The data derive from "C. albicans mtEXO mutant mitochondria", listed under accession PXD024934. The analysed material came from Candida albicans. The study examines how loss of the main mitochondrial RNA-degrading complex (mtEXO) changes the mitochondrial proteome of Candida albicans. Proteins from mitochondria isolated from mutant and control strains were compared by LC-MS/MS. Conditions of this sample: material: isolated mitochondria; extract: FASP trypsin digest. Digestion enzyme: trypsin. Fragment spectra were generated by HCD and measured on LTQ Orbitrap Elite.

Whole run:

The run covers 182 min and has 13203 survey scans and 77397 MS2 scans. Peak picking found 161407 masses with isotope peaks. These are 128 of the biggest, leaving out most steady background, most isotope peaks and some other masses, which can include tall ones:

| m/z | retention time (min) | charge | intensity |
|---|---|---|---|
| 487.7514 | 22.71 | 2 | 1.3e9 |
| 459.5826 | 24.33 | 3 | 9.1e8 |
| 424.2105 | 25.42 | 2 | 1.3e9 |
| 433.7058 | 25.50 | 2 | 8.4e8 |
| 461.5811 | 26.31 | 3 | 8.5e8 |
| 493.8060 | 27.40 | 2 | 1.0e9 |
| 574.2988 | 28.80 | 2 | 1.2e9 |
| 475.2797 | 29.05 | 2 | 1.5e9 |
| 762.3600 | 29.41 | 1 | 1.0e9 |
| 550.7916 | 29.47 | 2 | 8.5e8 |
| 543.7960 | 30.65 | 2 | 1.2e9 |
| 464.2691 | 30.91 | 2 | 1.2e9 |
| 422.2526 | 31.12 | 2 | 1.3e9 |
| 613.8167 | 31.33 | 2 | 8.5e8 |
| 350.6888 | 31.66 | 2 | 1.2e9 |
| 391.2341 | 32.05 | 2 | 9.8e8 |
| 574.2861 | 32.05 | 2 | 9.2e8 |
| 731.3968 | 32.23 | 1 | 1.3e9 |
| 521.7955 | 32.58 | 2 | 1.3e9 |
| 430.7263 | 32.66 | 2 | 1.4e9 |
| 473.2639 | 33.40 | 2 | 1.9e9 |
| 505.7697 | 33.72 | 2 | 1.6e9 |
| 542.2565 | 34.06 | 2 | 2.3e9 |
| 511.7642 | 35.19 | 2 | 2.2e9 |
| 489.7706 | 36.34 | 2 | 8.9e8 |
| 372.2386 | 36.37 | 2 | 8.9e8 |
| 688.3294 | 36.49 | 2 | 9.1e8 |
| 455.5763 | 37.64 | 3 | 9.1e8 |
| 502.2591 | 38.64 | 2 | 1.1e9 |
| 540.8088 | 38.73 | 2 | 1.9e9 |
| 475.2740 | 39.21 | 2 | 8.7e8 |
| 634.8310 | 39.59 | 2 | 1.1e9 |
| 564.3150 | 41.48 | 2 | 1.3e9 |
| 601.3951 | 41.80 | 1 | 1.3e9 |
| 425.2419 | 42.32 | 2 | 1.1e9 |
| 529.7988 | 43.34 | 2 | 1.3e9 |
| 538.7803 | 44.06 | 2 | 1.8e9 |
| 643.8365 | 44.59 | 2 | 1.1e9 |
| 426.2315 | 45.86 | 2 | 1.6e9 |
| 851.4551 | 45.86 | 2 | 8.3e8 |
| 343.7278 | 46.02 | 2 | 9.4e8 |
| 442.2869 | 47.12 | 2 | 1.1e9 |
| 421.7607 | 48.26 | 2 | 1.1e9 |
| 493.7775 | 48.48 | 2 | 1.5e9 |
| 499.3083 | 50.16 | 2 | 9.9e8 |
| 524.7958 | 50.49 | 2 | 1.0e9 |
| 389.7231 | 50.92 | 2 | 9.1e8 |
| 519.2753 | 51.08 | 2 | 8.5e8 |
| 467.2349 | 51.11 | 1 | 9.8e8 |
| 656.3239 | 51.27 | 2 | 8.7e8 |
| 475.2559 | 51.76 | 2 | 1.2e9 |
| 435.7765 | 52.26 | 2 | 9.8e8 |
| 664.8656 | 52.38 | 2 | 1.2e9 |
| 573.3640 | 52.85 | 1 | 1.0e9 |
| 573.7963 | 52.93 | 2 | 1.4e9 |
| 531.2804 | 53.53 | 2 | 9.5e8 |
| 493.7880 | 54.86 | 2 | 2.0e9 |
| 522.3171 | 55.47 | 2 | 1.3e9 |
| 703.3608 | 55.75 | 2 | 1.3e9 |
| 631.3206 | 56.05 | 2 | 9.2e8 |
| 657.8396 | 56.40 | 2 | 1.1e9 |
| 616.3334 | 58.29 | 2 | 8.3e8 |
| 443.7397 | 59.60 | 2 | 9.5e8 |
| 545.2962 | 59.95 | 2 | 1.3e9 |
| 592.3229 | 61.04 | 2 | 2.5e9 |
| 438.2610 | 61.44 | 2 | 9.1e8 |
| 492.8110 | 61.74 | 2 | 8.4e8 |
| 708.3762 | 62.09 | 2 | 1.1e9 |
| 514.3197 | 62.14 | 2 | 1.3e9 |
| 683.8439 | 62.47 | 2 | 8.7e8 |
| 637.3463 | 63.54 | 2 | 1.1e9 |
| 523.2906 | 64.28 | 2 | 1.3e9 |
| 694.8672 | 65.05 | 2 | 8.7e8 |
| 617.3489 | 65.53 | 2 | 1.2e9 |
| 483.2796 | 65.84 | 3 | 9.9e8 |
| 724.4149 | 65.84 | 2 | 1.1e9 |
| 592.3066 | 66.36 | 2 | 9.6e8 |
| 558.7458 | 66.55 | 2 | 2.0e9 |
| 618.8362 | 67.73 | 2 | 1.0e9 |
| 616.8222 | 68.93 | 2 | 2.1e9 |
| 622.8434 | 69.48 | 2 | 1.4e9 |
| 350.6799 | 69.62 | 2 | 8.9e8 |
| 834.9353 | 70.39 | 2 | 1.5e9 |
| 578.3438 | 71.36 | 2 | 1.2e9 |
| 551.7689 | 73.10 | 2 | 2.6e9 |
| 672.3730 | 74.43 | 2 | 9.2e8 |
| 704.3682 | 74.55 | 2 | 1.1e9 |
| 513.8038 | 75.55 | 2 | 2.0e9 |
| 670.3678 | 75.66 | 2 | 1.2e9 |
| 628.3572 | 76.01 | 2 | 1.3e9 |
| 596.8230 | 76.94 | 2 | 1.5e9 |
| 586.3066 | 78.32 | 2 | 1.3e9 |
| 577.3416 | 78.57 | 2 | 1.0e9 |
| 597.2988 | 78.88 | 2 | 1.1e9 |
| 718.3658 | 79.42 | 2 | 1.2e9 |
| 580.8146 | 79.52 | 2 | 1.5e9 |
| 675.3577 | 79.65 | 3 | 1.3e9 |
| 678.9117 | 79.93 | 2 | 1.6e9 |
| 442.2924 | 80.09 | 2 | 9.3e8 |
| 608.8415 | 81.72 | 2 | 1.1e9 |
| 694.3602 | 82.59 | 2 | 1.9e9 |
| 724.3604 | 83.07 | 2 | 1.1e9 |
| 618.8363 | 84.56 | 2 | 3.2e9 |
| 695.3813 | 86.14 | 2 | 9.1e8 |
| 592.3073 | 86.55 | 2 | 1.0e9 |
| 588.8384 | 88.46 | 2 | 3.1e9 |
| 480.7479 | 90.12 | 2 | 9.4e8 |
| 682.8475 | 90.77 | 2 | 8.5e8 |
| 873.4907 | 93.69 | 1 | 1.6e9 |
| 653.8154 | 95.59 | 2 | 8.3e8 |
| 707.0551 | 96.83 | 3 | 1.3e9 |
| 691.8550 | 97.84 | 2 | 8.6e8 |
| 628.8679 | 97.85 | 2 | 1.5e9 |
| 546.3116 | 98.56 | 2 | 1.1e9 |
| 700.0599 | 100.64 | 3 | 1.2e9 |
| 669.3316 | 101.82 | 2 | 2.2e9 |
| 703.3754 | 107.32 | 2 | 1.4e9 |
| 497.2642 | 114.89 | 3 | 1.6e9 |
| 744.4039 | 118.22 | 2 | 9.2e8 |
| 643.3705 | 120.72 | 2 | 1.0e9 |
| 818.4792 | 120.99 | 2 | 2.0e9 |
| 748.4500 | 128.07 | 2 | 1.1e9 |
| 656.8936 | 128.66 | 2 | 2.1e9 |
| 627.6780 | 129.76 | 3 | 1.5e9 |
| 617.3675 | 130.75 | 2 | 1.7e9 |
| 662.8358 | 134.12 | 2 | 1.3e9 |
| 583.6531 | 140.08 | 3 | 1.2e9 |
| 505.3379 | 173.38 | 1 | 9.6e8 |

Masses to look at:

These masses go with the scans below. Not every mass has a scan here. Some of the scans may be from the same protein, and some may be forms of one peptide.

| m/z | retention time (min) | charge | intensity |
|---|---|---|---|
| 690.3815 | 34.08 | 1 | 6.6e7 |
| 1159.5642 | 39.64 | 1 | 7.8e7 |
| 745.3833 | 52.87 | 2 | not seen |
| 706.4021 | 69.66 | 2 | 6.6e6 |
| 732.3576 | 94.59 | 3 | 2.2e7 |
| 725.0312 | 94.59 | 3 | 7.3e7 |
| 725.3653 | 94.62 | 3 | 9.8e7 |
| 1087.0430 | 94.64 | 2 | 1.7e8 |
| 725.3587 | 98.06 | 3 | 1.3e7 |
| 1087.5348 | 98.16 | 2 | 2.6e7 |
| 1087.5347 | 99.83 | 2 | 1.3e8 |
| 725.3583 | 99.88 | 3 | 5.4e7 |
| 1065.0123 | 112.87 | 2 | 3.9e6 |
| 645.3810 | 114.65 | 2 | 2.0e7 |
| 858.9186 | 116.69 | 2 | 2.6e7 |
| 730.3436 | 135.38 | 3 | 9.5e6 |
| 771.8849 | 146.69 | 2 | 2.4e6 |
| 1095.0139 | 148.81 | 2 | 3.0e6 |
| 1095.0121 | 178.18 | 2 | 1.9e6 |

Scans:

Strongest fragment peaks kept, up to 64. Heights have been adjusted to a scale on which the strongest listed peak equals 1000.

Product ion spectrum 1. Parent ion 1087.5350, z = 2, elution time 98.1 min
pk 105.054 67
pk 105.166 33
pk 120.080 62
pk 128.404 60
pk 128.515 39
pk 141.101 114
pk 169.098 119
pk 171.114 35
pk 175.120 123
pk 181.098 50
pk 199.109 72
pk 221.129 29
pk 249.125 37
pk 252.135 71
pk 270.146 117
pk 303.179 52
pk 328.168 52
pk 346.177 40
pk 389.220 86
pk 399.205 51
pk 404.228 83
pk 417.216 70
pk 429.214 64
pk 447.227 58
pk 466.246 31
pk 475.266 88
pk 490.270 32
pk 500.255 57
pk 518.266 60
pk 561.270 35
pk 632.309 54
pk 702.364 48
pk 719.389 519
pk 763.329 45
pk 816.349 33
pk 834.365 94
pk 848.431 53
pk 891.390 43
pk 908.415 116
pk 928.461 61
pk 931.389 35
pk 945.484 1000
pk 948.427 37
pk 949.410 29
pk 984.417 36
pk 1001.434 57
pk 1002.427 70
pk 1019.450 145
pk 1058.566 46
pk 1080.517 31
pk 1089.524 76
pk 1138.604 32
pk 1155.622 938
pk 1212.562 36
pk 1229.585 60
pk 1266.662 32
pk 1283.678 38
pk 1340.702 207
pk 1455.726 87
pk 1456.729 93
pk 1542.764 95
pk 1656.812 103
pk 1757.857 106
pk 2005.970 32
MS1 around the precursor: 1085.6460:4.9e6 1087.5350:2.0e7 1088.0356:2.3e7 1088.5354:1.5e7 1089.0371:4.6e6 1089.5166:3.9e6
Assigned peaks: y1 at 175.120 | y2 at 303.179 | y3 at 404.228 | y4 at 475.266 | y6 at 719.389 | y7 at 848.431 | y8 at 945.484 | y9 at 1058.566 | y10 at 1155.622 | y11 at 1283.678 | y12 at 1340.702 | y13 at 1455.726 | y14 at 1542.764 | y15 at 1656.812 | y16 at 1757.857 | y18 at 2005.970 | b2 at 169.098 | b3 at 270.146 | b4 at 417.216 | b5 at 518.266 | b6 at 632.309 | b8 at 834.365 | b9 at 891.390 | b10 at 1019.450 | b12 at 1229.585 | y6-17 at 702.364 | y8-17 at 928.461 | y10-17 at 1138.604 | y11-17 at 1266.662 | b3-18 at 252.135 | b4-18 at 399.205 | b5-18 at 500.255 | b8-18 at 816.349 | b10-18 at 1001.434 | b10-17 at 1002.427 | b12-17 at 1212.562 | a2 at 141.101 | a4 at 389.220 | a5 at 490.270 | internal-PT-28 at 171.114 | internal-PT-18 at 181.098 | internal-PT at 199.109 | internal-TF-28 at 221.129 | internal-TF at 249.125 | internal-PTF-18 at 328.168 | internal-PTF at 346.177 | internal-PTFT at 447.227 | internal-PTFTN at 561.270 | F immonium at 120.080 | y13 isotope at 1456.729
Candidate sequences:
- APTFTNSN[Deamidated]GQPIPEPFATQR, 99%

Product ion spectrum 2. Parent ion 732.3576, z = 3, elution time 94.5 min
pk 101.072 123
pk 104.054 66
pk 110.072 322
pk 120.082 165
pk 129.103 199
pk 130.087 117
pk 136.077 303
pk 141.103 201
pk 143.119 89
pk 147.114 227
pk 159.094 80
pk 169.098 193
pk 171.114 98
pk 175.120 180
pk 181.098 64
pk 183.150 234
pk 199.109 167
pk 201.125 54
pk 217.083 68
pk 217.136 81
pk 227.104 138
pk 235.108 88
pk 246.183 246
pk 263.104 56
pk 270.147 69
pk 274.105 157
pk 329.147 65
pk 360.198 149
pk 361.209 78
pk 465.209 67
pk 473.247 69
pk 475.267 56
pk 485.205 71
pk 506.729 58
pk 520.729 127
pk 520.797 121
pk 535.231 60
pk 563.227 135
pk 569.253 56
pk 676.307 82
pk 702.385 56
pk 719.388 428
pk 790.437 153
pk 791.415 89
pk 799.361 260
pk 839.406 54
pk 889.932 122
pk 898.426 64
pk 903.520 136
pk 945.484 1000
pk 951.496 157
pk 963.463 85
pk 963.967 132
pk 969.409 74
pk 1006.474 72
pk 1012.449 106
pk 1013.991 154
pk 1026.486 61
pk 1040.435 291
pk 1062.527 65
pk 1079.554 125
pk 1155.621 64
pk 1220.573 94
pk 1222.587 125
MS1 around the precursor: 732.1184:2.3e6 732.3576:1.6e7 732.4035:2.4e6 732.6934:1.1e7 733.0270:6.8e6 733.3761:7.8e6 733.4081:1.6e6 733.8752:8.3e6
Assigned peaks: none
Candidate sequences: no confident match

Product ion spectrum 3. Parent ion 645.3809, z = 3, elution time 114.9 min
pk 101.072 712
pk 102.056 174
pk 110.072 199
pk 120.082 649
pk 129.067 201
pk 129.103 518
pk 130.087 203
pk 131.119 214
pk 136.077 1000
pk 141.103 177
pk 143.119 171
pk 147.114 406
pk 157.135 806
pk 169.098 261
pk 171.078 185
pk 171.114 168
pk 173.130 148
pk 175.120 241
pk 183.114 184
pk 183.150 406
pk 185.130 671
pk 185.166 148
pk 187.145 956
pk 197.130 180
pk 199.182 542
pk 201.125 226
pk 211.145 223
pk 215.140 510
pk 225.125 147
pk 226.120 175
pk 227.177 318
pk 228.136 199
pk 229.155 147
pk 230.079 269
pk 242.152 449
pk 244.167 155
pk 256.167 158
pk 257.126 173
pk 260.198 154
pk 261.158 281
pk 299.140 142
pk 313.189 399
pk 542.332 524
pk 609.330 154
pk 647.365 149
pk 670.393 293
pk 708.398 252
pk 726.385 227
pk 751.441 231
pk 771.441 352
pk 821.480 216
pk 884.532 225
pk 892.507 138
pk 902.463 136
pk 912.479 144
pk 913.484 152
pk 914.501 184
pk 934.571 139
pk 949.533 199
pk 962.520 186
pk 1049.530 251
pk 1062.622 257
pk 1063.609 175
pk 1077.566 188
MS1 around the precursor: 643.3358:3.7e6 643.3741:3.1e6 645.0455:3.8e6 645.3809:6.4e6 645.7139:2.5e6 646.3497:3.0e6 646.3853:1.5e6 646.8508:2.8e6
Assigned peaks: none
Candidate sequences: unassigned

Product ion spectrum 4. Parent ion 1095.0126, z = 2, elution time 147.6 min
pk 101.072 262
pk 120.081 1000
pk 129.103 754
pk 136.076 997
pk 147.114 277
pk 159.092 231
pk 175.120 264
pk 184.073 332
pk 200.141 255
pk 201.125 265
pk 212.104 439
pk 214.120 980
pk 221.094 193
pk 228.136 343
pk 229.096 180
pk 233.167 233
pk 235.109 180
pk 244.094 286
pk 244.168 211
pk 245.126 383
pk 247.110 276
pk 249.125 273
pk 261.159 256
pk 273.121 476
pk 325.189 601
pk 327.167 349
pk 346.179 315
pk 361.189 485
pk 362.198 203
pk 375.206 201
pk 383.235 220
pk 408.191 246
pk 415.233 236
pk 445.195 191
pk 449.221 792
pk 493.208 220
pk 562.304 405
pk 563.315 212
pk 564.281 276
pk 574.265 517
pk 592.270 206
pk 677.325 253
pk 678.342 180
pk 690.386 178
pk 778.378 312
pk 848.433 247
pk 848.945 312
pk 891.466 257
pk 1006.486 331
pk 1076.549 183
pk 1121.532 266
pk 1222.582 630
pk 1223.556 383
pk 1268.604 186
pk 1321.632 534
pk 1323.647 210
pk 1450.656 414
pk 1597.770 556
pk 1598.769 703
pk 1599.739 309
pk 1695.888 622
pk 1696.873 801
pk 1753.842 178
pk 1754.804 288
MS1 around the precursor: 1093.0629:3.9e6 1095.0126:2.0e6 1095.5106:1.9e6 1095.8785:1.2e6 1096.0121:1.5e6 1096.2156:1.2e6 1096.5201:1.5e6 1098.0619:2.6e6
Assigned peaks: y1 at 147.114 | y4 at 449.221 | y5 at 562.304 | y6 at 677.325 | y7 at 778.378 | y8 at 891.466 | y9 at 1006.486 | y10 at 1121.532 | y11 at 1222.582 | y12 at 1321.632 | y13 at 1450.656 | y14 at 1597.770 | y16 at 1753.842 | b4 at 273.121 | b6 at 493.208 | b7 at 592.270 | y1-18 at 129.103 | y2-18 at 200.141 | y2-17 at 201.125 | b3-18 at 184.073 | b7-18 at 574.265 | a4 at 245.126 | a7 at 564.281 | internal-EVTD at 445.195 | F immonium at 120.081 | Y immonium at 136.076 | y14 isotope at 1598.769
Candidate sequences:
- GSGAYGVFEVTDDITDIC[Carbamidomethyl]AAK, 99%

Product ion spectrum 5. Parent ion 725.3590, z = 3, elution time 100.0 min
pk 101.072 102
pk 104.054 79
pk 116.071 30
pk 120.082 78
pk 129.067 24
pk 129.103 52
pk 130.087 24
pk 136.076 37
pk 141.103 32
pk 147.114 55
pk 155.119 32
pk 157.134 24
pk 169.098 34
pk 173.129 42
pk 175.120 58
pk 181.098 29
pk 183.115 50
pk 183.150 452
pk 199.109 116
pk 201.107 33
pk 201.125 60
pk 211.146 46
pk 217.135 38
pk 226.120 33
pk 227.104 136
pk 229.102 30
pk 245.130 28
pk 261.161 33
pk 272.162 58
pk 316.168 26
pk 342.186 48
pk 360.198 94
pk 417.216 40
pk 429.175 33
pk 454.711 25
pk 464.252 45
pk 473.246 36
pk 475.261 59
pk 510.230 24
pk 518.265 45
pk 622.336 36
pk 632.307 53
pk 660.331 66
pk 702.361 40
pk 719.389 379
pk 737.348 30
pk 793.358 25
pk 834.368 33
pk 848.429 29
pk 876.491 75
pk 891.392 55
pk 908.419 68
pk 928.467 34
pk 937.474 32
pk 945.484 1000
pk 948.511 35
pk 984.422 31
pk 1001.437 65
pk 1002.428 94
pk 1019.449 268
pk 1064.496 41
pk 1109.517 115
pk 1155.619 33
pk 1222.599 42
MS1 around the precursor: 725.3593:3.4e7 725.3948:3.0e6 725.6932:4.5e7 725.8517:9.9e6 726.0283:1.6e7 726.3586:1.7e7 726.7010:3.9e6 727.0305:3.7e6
The same neutral mass as scan 1, at another charge, but 2 min later. The peaks in common include that scan's b9, b10, y1, y4, y6, y7, y8 and y10.
Assigned peaks: y1 at 175.120 | y4 at 475.261 | y5 at 622.336 | y6 at 719.389 | y6^2 at 360.198 | y7 at 848.429 | y8 at 945.484 | y8^2 at 473.246 | y10 at 1155.619 | b2 at 169.098 | b4 at 417.216 | b5 at 518.265 | b6 at 632.307 | b8 at 834.368 | b9 at 891.392 | b10 at 1019.449 | y6-17 at 702.361 | y8-17 at 928.467 | b10-18 at 1001.437 | b10-17 at 1002.428 | a2 at 141.103 | internal-PT-18 at 181.098 | internal-PI-28 at 183.150 | internal-PT at 199.109 | internal-PI at 211.146 | internal-PF-28 at 217.135 | internal-QP at 226.120 | internal-PE at 227.104 | internal-PF at 245.130 | internal-PFA at 316.168 | Q immonium at 101.072 | F immonium at 120.082
Candidate sequences:
- APTFTNSN[Deamidated]GQPIPEPFATQR, 95%

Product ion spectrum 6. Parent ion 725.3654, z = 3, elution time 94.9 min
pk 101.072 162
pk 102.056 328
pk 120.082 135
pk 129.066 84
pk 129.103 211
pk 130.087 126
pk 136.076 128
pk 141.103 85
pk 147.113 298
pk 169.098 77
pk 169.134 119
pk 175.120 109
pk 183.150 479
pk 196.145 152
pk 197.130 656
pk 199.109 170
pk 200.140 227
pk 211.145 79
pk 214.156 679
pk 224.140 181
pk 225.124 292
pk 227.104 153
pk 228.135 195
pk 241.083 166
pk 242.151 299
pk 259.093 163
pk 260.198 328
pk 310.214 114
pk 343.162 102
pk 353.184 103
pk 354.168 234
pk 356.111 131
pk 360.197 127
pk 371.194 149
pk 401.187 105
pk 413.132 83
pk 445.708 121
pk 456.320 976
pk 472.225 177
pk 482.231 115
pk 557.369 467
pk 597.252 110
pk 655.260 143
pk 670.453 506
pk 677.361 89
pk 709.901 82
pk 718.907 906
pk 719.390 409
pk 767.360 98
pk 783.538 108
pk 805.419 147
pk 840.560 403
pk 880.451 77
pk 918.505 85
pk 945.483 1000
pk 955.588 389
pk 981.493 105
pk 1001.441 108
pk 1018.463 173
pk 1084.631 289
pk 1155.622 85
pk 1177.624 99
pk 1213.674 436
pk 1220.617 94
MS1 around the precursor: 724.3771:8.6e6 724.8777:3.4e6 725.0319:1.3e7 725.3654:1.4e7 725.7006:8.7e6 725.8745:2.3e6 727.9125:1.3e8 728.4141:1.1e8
Assigned peaks: y1 at 175.120 | y6 at 719.390 | y6^2 at 360.197 | y8 at 945.483 | y10 at 1155.622 | b2 at 169.098 | b10 at 1018.463 | b10-17 at 1001.441 | a2 at 141.103 | a3 at 242.151 | Q immonium at 101.072 | E immonium at 102.056 | F immonium at 120.082
Candidate sequences:
- APTFTNSNGQPIPEPFATQR at M+1, 85%

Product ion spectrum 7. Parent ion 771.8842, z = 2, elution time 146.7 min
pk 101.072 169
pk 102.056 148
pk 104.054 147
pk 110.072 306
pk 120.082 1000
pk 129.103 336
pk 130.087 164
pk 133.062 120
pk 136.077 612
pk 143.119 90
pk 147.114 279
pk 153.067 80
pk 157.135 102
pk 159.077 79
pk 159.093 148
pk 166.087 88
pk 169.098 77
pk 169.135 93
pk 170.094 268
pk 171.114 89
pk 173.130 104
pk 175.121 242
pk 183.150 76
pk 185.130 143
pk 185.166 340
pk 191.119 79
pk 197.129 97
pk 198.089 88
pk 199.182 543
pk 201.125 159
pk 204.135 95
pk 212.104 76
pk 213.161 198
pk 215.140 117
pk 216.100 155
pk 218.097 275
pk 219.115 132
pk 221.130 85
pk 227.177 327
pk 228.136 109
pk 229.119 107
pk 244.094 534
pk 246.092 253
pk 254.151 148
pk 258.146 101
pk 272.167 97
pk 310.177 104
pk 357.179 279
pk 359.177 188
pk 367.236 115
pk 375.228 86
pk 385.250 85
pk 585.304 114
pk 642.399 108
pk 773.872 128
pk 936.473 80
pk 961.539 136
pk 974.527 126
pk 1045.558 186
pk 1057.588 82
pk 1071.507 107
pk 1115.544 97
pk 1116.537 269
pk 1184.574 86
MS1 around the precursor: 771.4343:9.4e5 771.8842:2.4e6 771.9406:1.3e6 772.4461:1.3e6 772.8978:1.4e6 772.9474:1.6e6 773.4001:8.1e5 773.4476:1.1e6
Assigned peaks: y1 at 147.114 | y2 at 310.177 | y9 at 1071.507 | b2 at 246.092 | b3 at 359.177 | y1-18 at 129.103 | y1-17 at 130.087 | a2 at 218.097 | M immonium at 104.054 | Y immonium at 136.077
Candidate sequences:
- NMLLDSLSMIDYK, 90%

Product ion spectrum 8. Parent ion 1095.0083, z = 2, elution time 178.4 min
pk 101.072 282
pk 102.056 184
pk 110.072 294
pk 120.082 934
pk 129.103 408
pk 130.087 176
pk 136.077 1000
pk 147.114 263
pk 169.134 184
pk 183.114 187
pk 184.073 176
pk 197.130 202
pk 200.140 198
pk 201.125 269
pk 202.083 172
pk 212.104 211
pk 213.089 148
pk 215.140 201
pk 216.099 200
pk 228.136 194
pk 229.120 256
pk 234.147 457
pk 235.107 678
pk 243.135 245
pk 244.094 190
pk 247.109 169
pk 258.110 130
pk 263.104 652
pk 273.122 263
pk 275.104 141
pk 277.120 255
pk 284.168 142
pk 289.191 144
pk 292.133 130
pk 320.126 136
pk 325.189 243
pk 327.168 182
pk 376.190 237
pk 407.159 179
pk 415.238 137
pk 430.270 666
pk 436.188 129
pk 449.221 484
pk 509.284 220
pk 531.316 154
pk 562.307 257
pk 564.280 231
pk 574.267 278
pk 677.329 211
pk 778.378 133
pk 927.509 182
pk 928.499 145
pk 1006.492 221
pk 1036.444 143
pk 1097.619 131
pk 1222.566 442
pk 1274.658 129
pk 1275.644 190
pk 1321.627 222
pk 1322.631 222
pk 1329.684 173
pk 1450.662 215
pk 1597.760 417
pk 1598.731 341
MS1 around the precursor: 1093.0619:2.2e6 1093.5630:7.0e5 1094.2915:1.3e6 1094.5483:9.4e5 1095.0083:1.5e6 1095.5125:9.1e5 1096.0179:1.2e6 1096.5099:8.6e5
The same precursor as scan 4, but 31 min later. Recurring here: scan 4's y5, y6, y7, y9, y11, y12, y13 and y14.
Assigned peaks: y1 at 147.114 | y3 at 289.191 | y4 at 449.221 | y5 at 562.307 | y6 at 677.329 | y7 at 778.378 | y9 at 1006.492 | y11 at 1222.566 | y12 at 1321.627 | y13 at 1450.662 | y14 at 1597.760 | b3 at 202.083 | b4 at 273.122 | b5 at 436.188 | y1-18 at 129.103 | y1-17 at 130.087 | y2-18 at 200.140 | y2-17 at 201.125 | b3-18 at 184.073 | b7-18 at 574.267 | internal-SGA at 216.099 | internal-GAY at 292.133 | internal-VFE at 376.190 | E immonium at 102.056 | F immonium at 120.082 | Y immonium at 136.077 | y12 isotope at 1322.631
Candidate sequences:
- GSGAYGVFEVTDDITDIC[Carbamidomethyl]AAK, 99%

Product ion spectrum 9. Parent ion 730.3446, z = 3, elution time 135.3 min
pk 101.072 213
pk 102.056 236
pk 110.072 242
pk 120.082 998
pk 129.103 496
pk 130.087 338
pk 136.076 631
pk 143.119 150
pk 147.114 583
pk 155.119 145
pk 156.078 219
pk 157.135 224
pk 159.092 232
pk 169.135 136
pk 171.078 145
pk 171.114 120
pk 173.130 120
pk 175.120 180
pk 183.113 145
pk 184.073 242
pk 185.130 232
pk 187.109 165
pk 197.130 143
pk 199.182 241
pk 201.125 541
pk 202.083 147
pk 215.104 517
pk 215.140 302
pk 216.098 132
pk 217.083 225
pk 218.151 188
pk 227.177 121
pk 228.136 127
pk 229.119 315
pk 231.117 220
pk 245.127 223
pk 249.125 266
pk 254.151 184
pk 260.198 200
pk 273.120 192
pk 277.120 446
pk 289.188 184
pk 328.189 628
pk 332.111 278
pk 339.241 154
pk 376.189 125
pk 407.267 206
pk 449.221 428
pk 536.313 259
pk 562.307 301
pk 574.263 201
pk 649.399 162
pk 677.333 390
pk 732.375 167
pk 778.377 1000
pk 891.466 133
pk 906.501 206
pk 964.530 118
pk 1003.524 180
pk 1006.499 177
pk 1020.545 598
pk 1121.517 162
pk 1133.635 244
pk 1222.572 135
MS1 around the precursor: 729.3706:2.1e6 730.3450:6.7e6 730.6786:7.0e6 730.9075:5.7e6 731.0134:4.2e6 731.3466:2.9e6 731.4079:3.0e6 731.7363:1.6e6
The same neutral mass as scan 4, in a different charge state, but 12 min earlier. The peaks in common include scan 4's y4, y5, y6, y7, y8, y9, y10 and y11.
Assigned peaks: y1 at 147.114 | y2 at 218.151 | y3 at 289.188 | y4 at 449.221 | y5 at 562.307 | y6 at 677.333 | y7 at 778.377 | y8 at 891.466 | y9 at 1006.499 | y10 at 1121.517 | y11 at 1222.572 | b3 at 202.083 | b4 at 273.120 | y1-18 at 129.103 | y1-17 at 130.087 | y2-17 at 201.125 | b3-18 at 184.073 | b7-18 at 574.263 | a4 at 245.127 | internal-IT-18 at 197.130 | internal-IT at 215.140 | internal-SGA at 216.098 | internal-TD at 217.083 | internal-EV at 229.119 | internal-FE-28 at 249.125 | internal-FE at 277.120 | internal-TDD at 332.111 | internal-VFE at 376.189 | E immonium at 102.056 | F immonium at 120.082 | Y immonium at 136.076
Candidate sequences:
- GSGAYGVFEVTDDITDIC[Carbamidomethyl]AAK, 99%
Another precursor seems to contribute: VDLLNQEIEFLK (2+, m/z 730.91): b2 at 215.104 | y2 at 260.198 | b3 at 328.189 | y3 at 407.267 | y4 at 536.313 | y5 at 649.399 | y7 at 906.501 | y8 at 1020.545 | y9 at 1133.635

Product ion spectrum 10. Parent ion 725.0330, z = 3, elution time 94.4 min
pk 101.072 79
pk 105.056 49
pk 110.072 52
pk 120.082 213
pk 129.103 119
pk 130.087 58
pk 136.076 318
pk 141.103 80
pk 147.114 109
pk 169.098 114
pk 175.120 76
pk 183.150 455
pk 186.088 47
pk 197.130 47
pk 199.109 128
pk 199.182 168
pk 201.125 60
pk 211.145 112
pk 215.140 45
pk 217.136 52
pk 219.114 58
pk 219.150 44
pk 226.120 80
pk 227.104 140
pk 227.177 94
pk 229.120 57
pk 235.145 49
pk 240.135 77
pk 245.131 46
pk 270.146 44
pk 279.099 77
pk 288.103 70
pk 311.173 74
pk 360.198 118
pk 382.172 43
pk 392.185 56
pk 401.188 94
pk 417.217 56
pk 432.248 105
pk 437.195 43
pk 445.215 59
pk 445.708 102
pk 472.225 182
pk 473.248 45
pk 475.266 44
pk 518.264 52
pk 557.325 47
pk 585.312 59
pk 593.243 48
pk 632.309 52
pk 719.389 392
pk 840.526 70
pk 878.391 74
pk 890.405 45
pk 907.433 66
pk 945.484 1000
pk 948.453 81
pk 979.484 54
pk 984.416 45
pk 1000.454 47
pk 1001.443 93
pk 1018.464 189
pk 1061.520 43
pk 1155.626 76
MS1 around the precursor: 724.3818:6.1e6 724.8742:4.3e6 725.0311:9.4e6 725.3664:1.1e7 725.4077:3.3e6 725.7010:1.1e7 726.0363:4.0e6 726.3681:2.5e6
Against scan 5, the neutral mass is about 0.98 Da lighter. The peaks in common include that scan's b6, y1, y4, y6, y6^2, y8, y8^2 and y10. Shifted by that mass: that scan's b9 to 890.405, b10 to 1018.464.
Assigned peaks: y1 at 175.120 | y4 at 475.266 | y6 at 719.389 | y6^2 at 360.198 | y8 at 945.484 | y8^2 at 473.248 | y10 at 1155.626 | b2 at 169.098 | b3 at 270.146 | b4 at 417.217 | b5 at 518.264 | b6 at 632.309 | b9 at 890.405 | b10 at 1018.464 | b10-18 at 1000.454 | b10-17 at 1001.443 | a2 at 141.103 | internal-PI-28 at 183.150 | internal-GQ at 186.088 | internal-PT at 199.109 | internal-PI at 211.145 | internal-PF-28 at 217.136 | internal-FA at 219.114 | internal-QP at 226.120 | internal-PE at 227.104 | internal-PF at 245.131 | internal-EPFA at 445.215 | Q immonium at 101.072 | F immonium at 120.082
Candidate sequences:
- APTFTNSNGQPIPEPFATQR, 99%

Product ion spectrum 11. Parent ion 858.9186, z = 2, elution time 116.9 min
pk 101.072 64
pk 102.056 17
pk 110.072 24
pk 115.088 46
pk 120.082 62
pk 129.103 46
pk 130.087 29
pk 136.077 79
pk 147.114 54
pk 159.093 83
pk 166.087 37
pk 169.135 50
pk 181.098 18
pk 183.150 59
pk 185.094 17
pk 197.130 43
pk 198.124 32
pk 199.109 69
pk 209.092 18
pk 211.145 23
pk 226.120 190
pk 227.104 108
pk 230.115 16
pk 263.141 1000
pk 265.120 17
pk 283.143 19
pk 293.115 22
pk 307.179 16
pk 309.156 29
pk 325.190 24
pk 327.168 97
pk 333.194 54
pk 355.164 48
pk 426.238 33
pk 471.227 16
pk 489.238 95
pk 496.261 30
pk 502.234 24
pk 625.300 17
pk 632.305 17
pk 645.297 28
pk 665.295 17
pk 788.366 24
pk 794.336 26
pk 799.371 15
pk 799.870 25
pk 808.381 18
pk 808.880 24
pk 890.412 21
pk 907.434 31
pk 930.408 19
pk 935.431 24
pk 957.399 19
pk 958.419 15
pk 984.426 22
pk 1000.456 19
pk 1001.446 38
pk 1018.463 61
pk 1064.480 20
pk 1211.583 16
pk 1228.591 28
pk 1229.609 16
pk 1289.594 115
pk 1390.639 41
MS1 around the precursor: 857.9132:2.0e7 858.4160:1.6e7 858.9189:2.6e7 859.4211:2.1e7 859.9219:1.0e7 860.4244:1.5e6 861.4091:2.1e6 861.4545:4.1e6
Against scan 10, this peptide measures about 456.25 Da lighter. Recurring here: scan 10's b6, b9 and b10. Shifted by that mass: scan 10's y6 to 263.141 (y2 here), y8 to 489.238 (y4 here).
Assigned peaks: y1 at 166.087 | y2 at 263.141 | y4 at 489.238 | b6 at 632.305 | b9 at 890.412 | b10 at 1018.463 | b12 at 1228.591 | y4-18 at 471.227 | b10-18 at 1000.456 | b10-17 at 1001.446 | b12-17 at 1211.583 | internal-PT-18 at 181.098 | internal-PI-28 at 183.150 | internal-QP-28 at 198.124 | internal-PT at 199.109 | internal-PE-18 at 209.092 | internal-PI at 211.145 | internal-QP at 226.120 | internal-PE at 227.104 | internal-GQP at 283.143 | Q immonium at 101.072 | E immonium at 102.056 | F immonium at 120.082
Candidate sequences:
- APTFTNSNGQPIPEPF, 90%

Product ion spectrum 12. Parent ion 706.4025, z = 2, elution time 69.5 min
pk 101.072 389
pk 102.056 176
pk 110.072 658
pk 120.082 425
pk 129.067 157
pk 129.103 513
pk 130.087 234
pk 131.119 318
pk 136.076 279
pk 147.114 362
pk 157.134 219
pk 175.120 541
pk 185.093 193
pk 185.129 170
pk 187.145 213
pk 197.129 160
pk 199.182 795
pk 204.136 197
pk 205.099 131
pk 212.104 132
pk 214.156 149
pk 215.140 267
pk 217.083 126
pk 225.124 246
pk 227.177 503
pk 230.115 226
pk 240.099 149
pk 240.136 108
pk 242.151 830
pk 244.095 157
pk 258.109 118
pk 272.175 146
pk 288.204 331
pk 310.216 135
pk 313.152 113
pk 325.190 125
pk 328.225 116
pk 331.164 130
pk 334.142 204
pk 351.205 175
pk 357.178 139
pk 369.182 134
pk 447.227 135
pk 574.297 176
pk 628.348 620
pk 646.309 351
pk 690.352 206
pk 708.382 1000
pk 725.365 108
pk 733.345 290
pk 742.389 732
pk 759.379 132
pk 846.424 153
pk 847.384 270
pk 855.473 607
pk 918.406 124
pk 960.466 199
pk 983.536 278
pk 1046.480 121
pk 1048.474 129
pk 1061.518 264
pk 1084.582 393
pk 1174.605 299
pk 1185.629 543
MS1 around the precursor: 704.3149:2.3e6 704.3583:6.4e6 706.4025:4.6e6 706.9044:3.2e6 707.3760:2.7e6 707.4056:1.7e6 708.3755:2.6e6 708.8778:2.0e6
Assigned peaks: y1 at 175.120 | y5 at 628.348 | y6 at 742.389 | y7 at 855.473 | y8 at 983.536 | y9 at 1084.582 | y10 at 1185.629 | b2 at 227.177 | b3 at 328.225 | y6-17 at 725.365 | b3-18 at 310.216 | a2 at 199.182 | internal-TTQ-18 at 313.152 | internal-INP at 325.190 | internal-TTQ at 331.164 | internal-NLE at 357.178 | Q immonium at 101.072 | E immonium at 102.056
Candidate sequences:
- ILTTQINPNLER, 99%

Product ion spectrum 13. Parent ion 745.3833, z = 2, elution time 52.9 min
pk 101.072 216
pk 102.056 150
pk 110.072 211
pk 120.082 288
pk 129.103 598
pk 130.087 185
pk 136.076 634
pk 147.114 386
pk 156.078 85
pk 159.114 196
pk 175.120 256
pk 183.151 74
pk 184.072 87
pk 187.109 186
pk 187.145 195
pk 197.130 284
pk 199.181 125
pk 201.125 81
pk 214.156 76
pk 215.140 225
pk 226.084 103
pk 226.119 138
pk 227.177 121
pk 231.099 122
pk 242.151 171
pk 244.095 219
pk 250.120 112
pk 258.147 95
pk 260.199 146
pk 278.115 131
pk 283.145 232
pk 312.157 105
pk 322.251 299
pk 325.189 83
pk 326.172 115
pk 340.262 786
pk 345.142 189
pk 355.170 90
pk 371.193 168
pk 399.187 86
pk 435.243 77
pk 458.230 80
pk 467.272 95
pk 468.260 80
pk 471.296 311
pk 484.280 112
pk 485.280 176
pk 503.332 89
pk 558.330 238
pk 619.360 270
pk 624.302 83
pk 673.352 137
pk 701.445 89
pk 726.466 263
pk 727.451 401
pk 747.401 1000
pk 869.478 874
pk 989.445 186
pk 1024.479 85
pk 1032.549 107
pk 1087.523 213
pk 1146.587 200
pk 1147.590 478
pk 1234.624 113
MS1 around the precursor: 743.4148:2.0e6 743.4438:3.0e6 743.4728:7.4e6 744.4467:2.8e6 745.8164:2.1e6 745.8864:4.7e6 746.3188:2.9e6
Assigned peaks: y1 at 147.114 | y4 at 471.296 | y5 at 558.330 | y6 at 673.352 | y8 at 869.478 | y8^2 at 435.243 | y9 at 1032.549 | y10 at 1146.587 | b2 at 215.140 | b4 at 458.230 | y1-18 at 129.103 | y1-17 at 130.087 | b2-18 at 197.130 | b3-18 at 326.172 | a2 at 187.145 | internal-PVD at 312.157 | internal-PQV at 325.189 | internal-TEN at 345.142 | internal-PVDS at 399.187 | internal-PVDSPQ at 624.302 | Q immonium at 101.072 | E immonium at 102.056 | Y immonium at 136.076
Candidate sequences:
- ITENYPVDSPQVK, 99%

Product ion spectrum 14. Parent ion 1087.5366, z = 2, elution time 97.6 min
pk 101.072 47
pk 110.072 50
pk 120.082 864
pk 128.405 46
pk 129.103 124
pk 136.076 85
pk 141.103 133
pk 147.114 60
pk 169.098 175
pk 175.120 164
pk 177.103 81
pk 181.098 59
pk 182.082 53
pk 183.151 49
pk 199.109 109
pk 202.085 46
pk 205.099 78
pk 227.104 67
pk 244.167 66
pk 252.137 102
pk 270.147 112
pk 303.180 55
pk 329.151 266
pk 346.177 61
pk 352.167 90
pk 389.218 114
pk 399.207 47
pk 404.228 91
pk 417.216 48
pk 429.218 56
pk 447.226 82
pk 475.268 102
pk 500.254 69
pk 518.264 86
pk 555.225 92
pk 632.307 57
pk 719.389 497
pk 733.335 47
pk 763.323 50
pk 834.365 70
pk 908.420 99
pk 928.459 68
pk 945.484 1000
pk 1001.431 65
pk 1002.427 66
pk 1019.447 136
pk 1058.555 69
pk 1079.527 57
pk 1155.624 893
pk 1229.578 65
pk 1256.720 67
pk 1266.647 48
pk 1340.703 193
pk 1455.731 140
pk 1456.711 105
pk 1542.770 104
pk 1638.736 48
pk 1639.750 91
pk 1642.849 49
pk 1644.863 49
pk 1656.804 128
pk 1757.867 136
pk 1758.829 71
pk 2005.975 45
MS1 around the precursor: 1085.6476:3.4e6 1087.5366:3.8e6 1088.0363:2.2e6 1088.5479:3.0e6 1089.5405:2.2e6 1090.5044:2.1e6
The same precursor as scan 1. Shared peaks include scan 1's y8, y10, y12, y13, y14, y15, y16 and y18.
Assigned peaks: y1 at 175.120 | y2 at 303.180 | y3 at 404.228 | y4 at 475.268 | y6 at 719.389 | y8 at 945.484 | y10 at 1155.624 | y12 at 1340.703 | y13 at 1455.731 | y14 at 1542.770 | y15 at 1656.804 | y16 at 1757.867 | y18 at 2005.975 | b2 at 169.098 | b3 at 270.147 | b4 at 417.216 | b5 at 518.264 | b6 at 632.307 | b8 at 834.365 | b10 at 1019.447 | b12 at 1229.578 | y8-17 at 928.459 | y11-17 at 1266.647 | b3-18 at 252.137 | b4-18 at 399.207 | b5-18 at 500.254 | b10-18 at 1001.431 | b10-17 at 1002.427 | a2 at 141.103 | a4 at 389.218 | internal-PT-18 at 181.098 | internal-PT at 199.109 | internal-NS at 202.085 | internal-PE at 227.104 | internal-PTF at 346.177 | internal-PTFT at 447.226 | Q immonium at 101.072 | F immonium at 120.082
Candidate sequences:
- APTFTNSN[Deamidated]GQPIPEPFATQR, 99%

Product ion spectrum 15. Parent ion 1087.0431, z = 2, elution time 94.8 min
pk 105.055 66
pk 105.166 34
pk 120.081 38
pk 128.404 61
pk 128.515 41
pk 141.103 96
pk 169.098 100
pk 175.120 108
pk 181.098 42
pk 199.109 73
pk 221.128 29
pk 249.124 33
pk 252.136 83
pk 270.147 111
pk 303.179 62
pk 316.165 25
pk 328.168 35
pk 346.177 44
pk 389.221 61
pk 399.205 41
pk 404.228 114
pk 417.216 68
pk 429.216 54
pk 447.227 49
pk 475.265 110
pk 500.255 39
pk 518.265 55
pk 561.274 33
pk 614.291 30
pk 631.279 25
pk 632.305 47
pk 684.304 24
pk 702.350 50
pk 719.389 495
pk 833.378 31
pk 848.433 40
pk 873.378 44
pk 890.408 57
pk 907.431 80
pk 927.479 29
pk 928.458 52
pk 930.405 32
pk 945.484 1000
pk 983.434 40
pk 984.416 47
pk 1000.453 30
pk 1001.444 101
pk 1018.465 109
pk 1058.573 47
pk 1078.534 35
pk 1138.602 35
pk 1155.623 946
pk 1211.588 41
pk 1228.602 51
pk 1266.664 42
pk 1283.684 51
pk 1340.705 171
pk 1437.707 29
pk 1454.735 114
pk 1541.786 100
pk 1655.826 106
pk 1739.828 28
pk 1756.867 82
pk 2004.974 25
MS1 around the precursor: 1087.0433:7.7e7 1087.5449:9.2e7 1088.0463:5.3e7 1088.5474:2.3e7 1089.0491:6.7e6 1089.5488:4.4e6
The same neutral mass as scan 10, in a different charge state and at about the same time. The peaks in common include scan 10's b6, b9, b10, y1, y4, y6, y8 and y10.
Assigned peaks: y1 at 175.120 | y2 at 303.179 | y3 at 404.228 | y4 at 475.265 | y6 at 719.389 | y7 at 848.433 | y8 at 945.484 | y9 at 1058.573 | y10 at 1155.623 | y11 at 1283.684 | y12 at 1340.705 | y13 at 1454.735 | y14 at 1541.786 | y15 at 1655.826 | y16 at 1756.867 | y18 at 2004.974 | b2 at 169.098 | b3 at 270.147 | b4 at 417.216 | b5 at 518.265 | b6 at 632.305 | b8 at 833.378 | b9 at 890.408 | b10 at 1018.465 | b12 at 1228.602 | y8-18 at 927.479 | y8-17 at 928.458 | y10-17 at 1138.602 | y11-17 at 1266.664 | b3-18 at 252.136 | b4-18 at 399.205 | b5-18 at 500.255 | b6-18 at 614.291 | b9-17 at 873.378 | b10-18 at 1000.453 | b10-17 at 1001.444 | b12-17 at 1211.588 | a2 at 141.103 | a4 at 389.221 | precursor-17^2 at 1078.534 | internal-PT-18 at 181.098 | internal-PT at 199.109 | internal-TF at 249.124 | internal-PFA at 316.165 | internal-PTF-18 at 328.168 | internal-PTF at 346.177 | internal-PTFT at 447.227 | internal-PTFTN at 561.274 | F immonium at 120.081
Candidate sequences:
- APTFTNSNGQPIPEPFATQR, 99%

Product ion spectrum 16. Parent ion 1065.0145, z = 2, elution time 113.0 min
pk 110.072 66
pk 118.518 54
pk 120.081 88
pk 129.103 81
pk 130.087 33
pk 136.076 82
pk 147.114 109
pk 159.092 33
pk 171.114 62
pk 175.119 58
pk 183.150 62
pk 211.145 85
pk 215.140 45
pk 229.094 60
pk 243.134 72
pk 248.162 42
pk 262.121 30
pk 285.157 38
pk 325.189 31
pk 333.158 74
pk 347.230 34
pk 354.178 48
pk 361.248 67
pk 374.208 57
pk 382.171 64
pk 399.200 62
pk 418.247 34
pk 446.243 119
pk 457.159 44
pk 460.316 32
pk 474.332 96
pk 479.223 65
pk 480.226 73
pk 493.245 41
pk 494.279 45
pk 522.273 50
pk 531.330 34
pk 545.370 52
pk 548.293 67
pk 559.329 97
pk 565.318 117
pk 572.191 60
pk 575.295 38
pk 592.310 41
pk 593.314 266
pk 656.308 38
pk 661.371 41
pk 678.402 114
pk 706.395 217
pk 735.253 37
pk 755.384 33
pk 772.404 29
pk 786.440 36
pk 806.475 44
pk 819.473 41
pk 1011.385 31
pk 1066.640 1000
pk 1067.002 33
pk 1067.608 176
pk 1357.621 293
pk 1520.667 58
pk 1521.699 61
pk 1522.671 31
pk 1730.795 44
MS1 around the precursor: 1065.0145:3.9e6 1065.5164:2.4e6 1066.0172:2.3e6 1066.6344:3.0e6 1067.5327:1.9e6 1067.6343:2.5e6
Assigned peaks: y1 at 147.114 | y3 at 347.230 | y4 at 460.316 | y6 at 786.440 | y11 at 1357.621 | y12 at 1520.667 | b2 at 171.114 | b3 at 285.157 | b4 at 399.200 | b7 at 772.404 | y1-18 at 129.103 | y1-17 at 130.087 | b4-17 at 382.171 | b5-17 at 479.223 | b6-17 at 592.310 | b7-17 at 755.384 | internal-NPL at 325.189 | internal-PLY at 374.208 | internal-PDDE at 457.159 | internal-PDDEDY at 735.253 | Y immonium at 136.076
Candidate sequences:
- VANNPLYPDDEDYYLSIK, 99%

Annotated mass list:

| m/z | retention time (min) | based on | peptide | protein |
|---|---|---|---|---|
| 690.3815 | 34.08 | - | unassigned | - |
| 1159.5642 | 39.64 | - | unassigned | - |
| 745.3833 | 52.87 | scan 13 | ITENYPVDSPQVK | UBC15 |
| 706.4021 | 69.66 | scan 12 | ILTTQINPNLER | Conserved oligomeric Golgi complex subunit 5 (A0A1D8PEI0) |
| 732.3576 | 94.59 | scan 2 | unassigned | - |
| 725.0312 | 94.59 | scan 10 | APTFTNSNGQPIPEPFATQR | CAT1 |
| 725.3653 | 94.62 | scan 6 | APTFTNSNGQPIPEPFATQR at M+1 | CAT1 |
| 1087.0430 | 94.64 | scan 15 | APTFTNSNGQPIPEPFATQR | CAT1 |
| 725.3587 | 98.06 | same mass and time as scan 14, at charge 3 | APTFTNSN[Deamidated]GQPIPEPFATQR | CAT1 |
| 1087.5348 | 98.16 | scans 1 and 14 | APTFTNSN[Deamidated]GQPIPEPFATQR | CAT1 |
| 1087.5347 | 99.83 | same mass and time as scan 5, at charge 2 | APTFTNSN[Deamidated]GQPIPEPFATQR | CAT1 |
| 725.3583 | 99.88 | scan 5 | APTFTNSN[Deamidated]GQPIPEPFATQR | CAT1 |
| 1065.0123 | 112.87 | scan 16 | VANNPLYPDDEDYYLSIK | UBC15 |
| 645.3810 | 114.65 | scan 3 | unassigned | - |
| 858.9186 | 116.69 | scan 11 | APTFTNSNGQPIPEPF | CAT1 |
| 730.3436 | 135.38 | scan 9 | GSGAYGVFEVTDDITDIC[Carbamidomethyl]AAK | CAT1 |
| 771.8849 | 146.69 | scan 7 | NMLLDSLSMIDYK | Conserved oligomeric Golgi complex subunit 5 (A0A1D8PEI0) |
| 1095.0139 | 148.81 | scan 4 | GSGAYGVFEVTDDITDIC[Carbamidomethyl]AAK | CAT1 |
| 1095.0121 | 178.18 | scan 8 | GSGAYGVFEVTDDITDIC[Carbamidomethyl]AAK | CAT1 |

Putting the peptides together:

- Scans 1, 4, 5, 6, 8, 9, 10, 11, 14 and 15: 3 peptides of Peroxisomal catalase (CAT1, O13289). These scans cover residues 2-21 and 56-76 of its 485 residues.
- Scans 7 and 12: 2 peptides of Conserved oligomeric Golgi complex subunit 5 (CAALFM_C108730WA, A0A1D8PEI0). These scans cover residues 89-100 and 379-391 of its 391 residues.
- Scans 13 and 16: 2 peptides of Ubc15p (UBC15, Q5A5R2). These scans cover residues 43-73 of its 175 residues.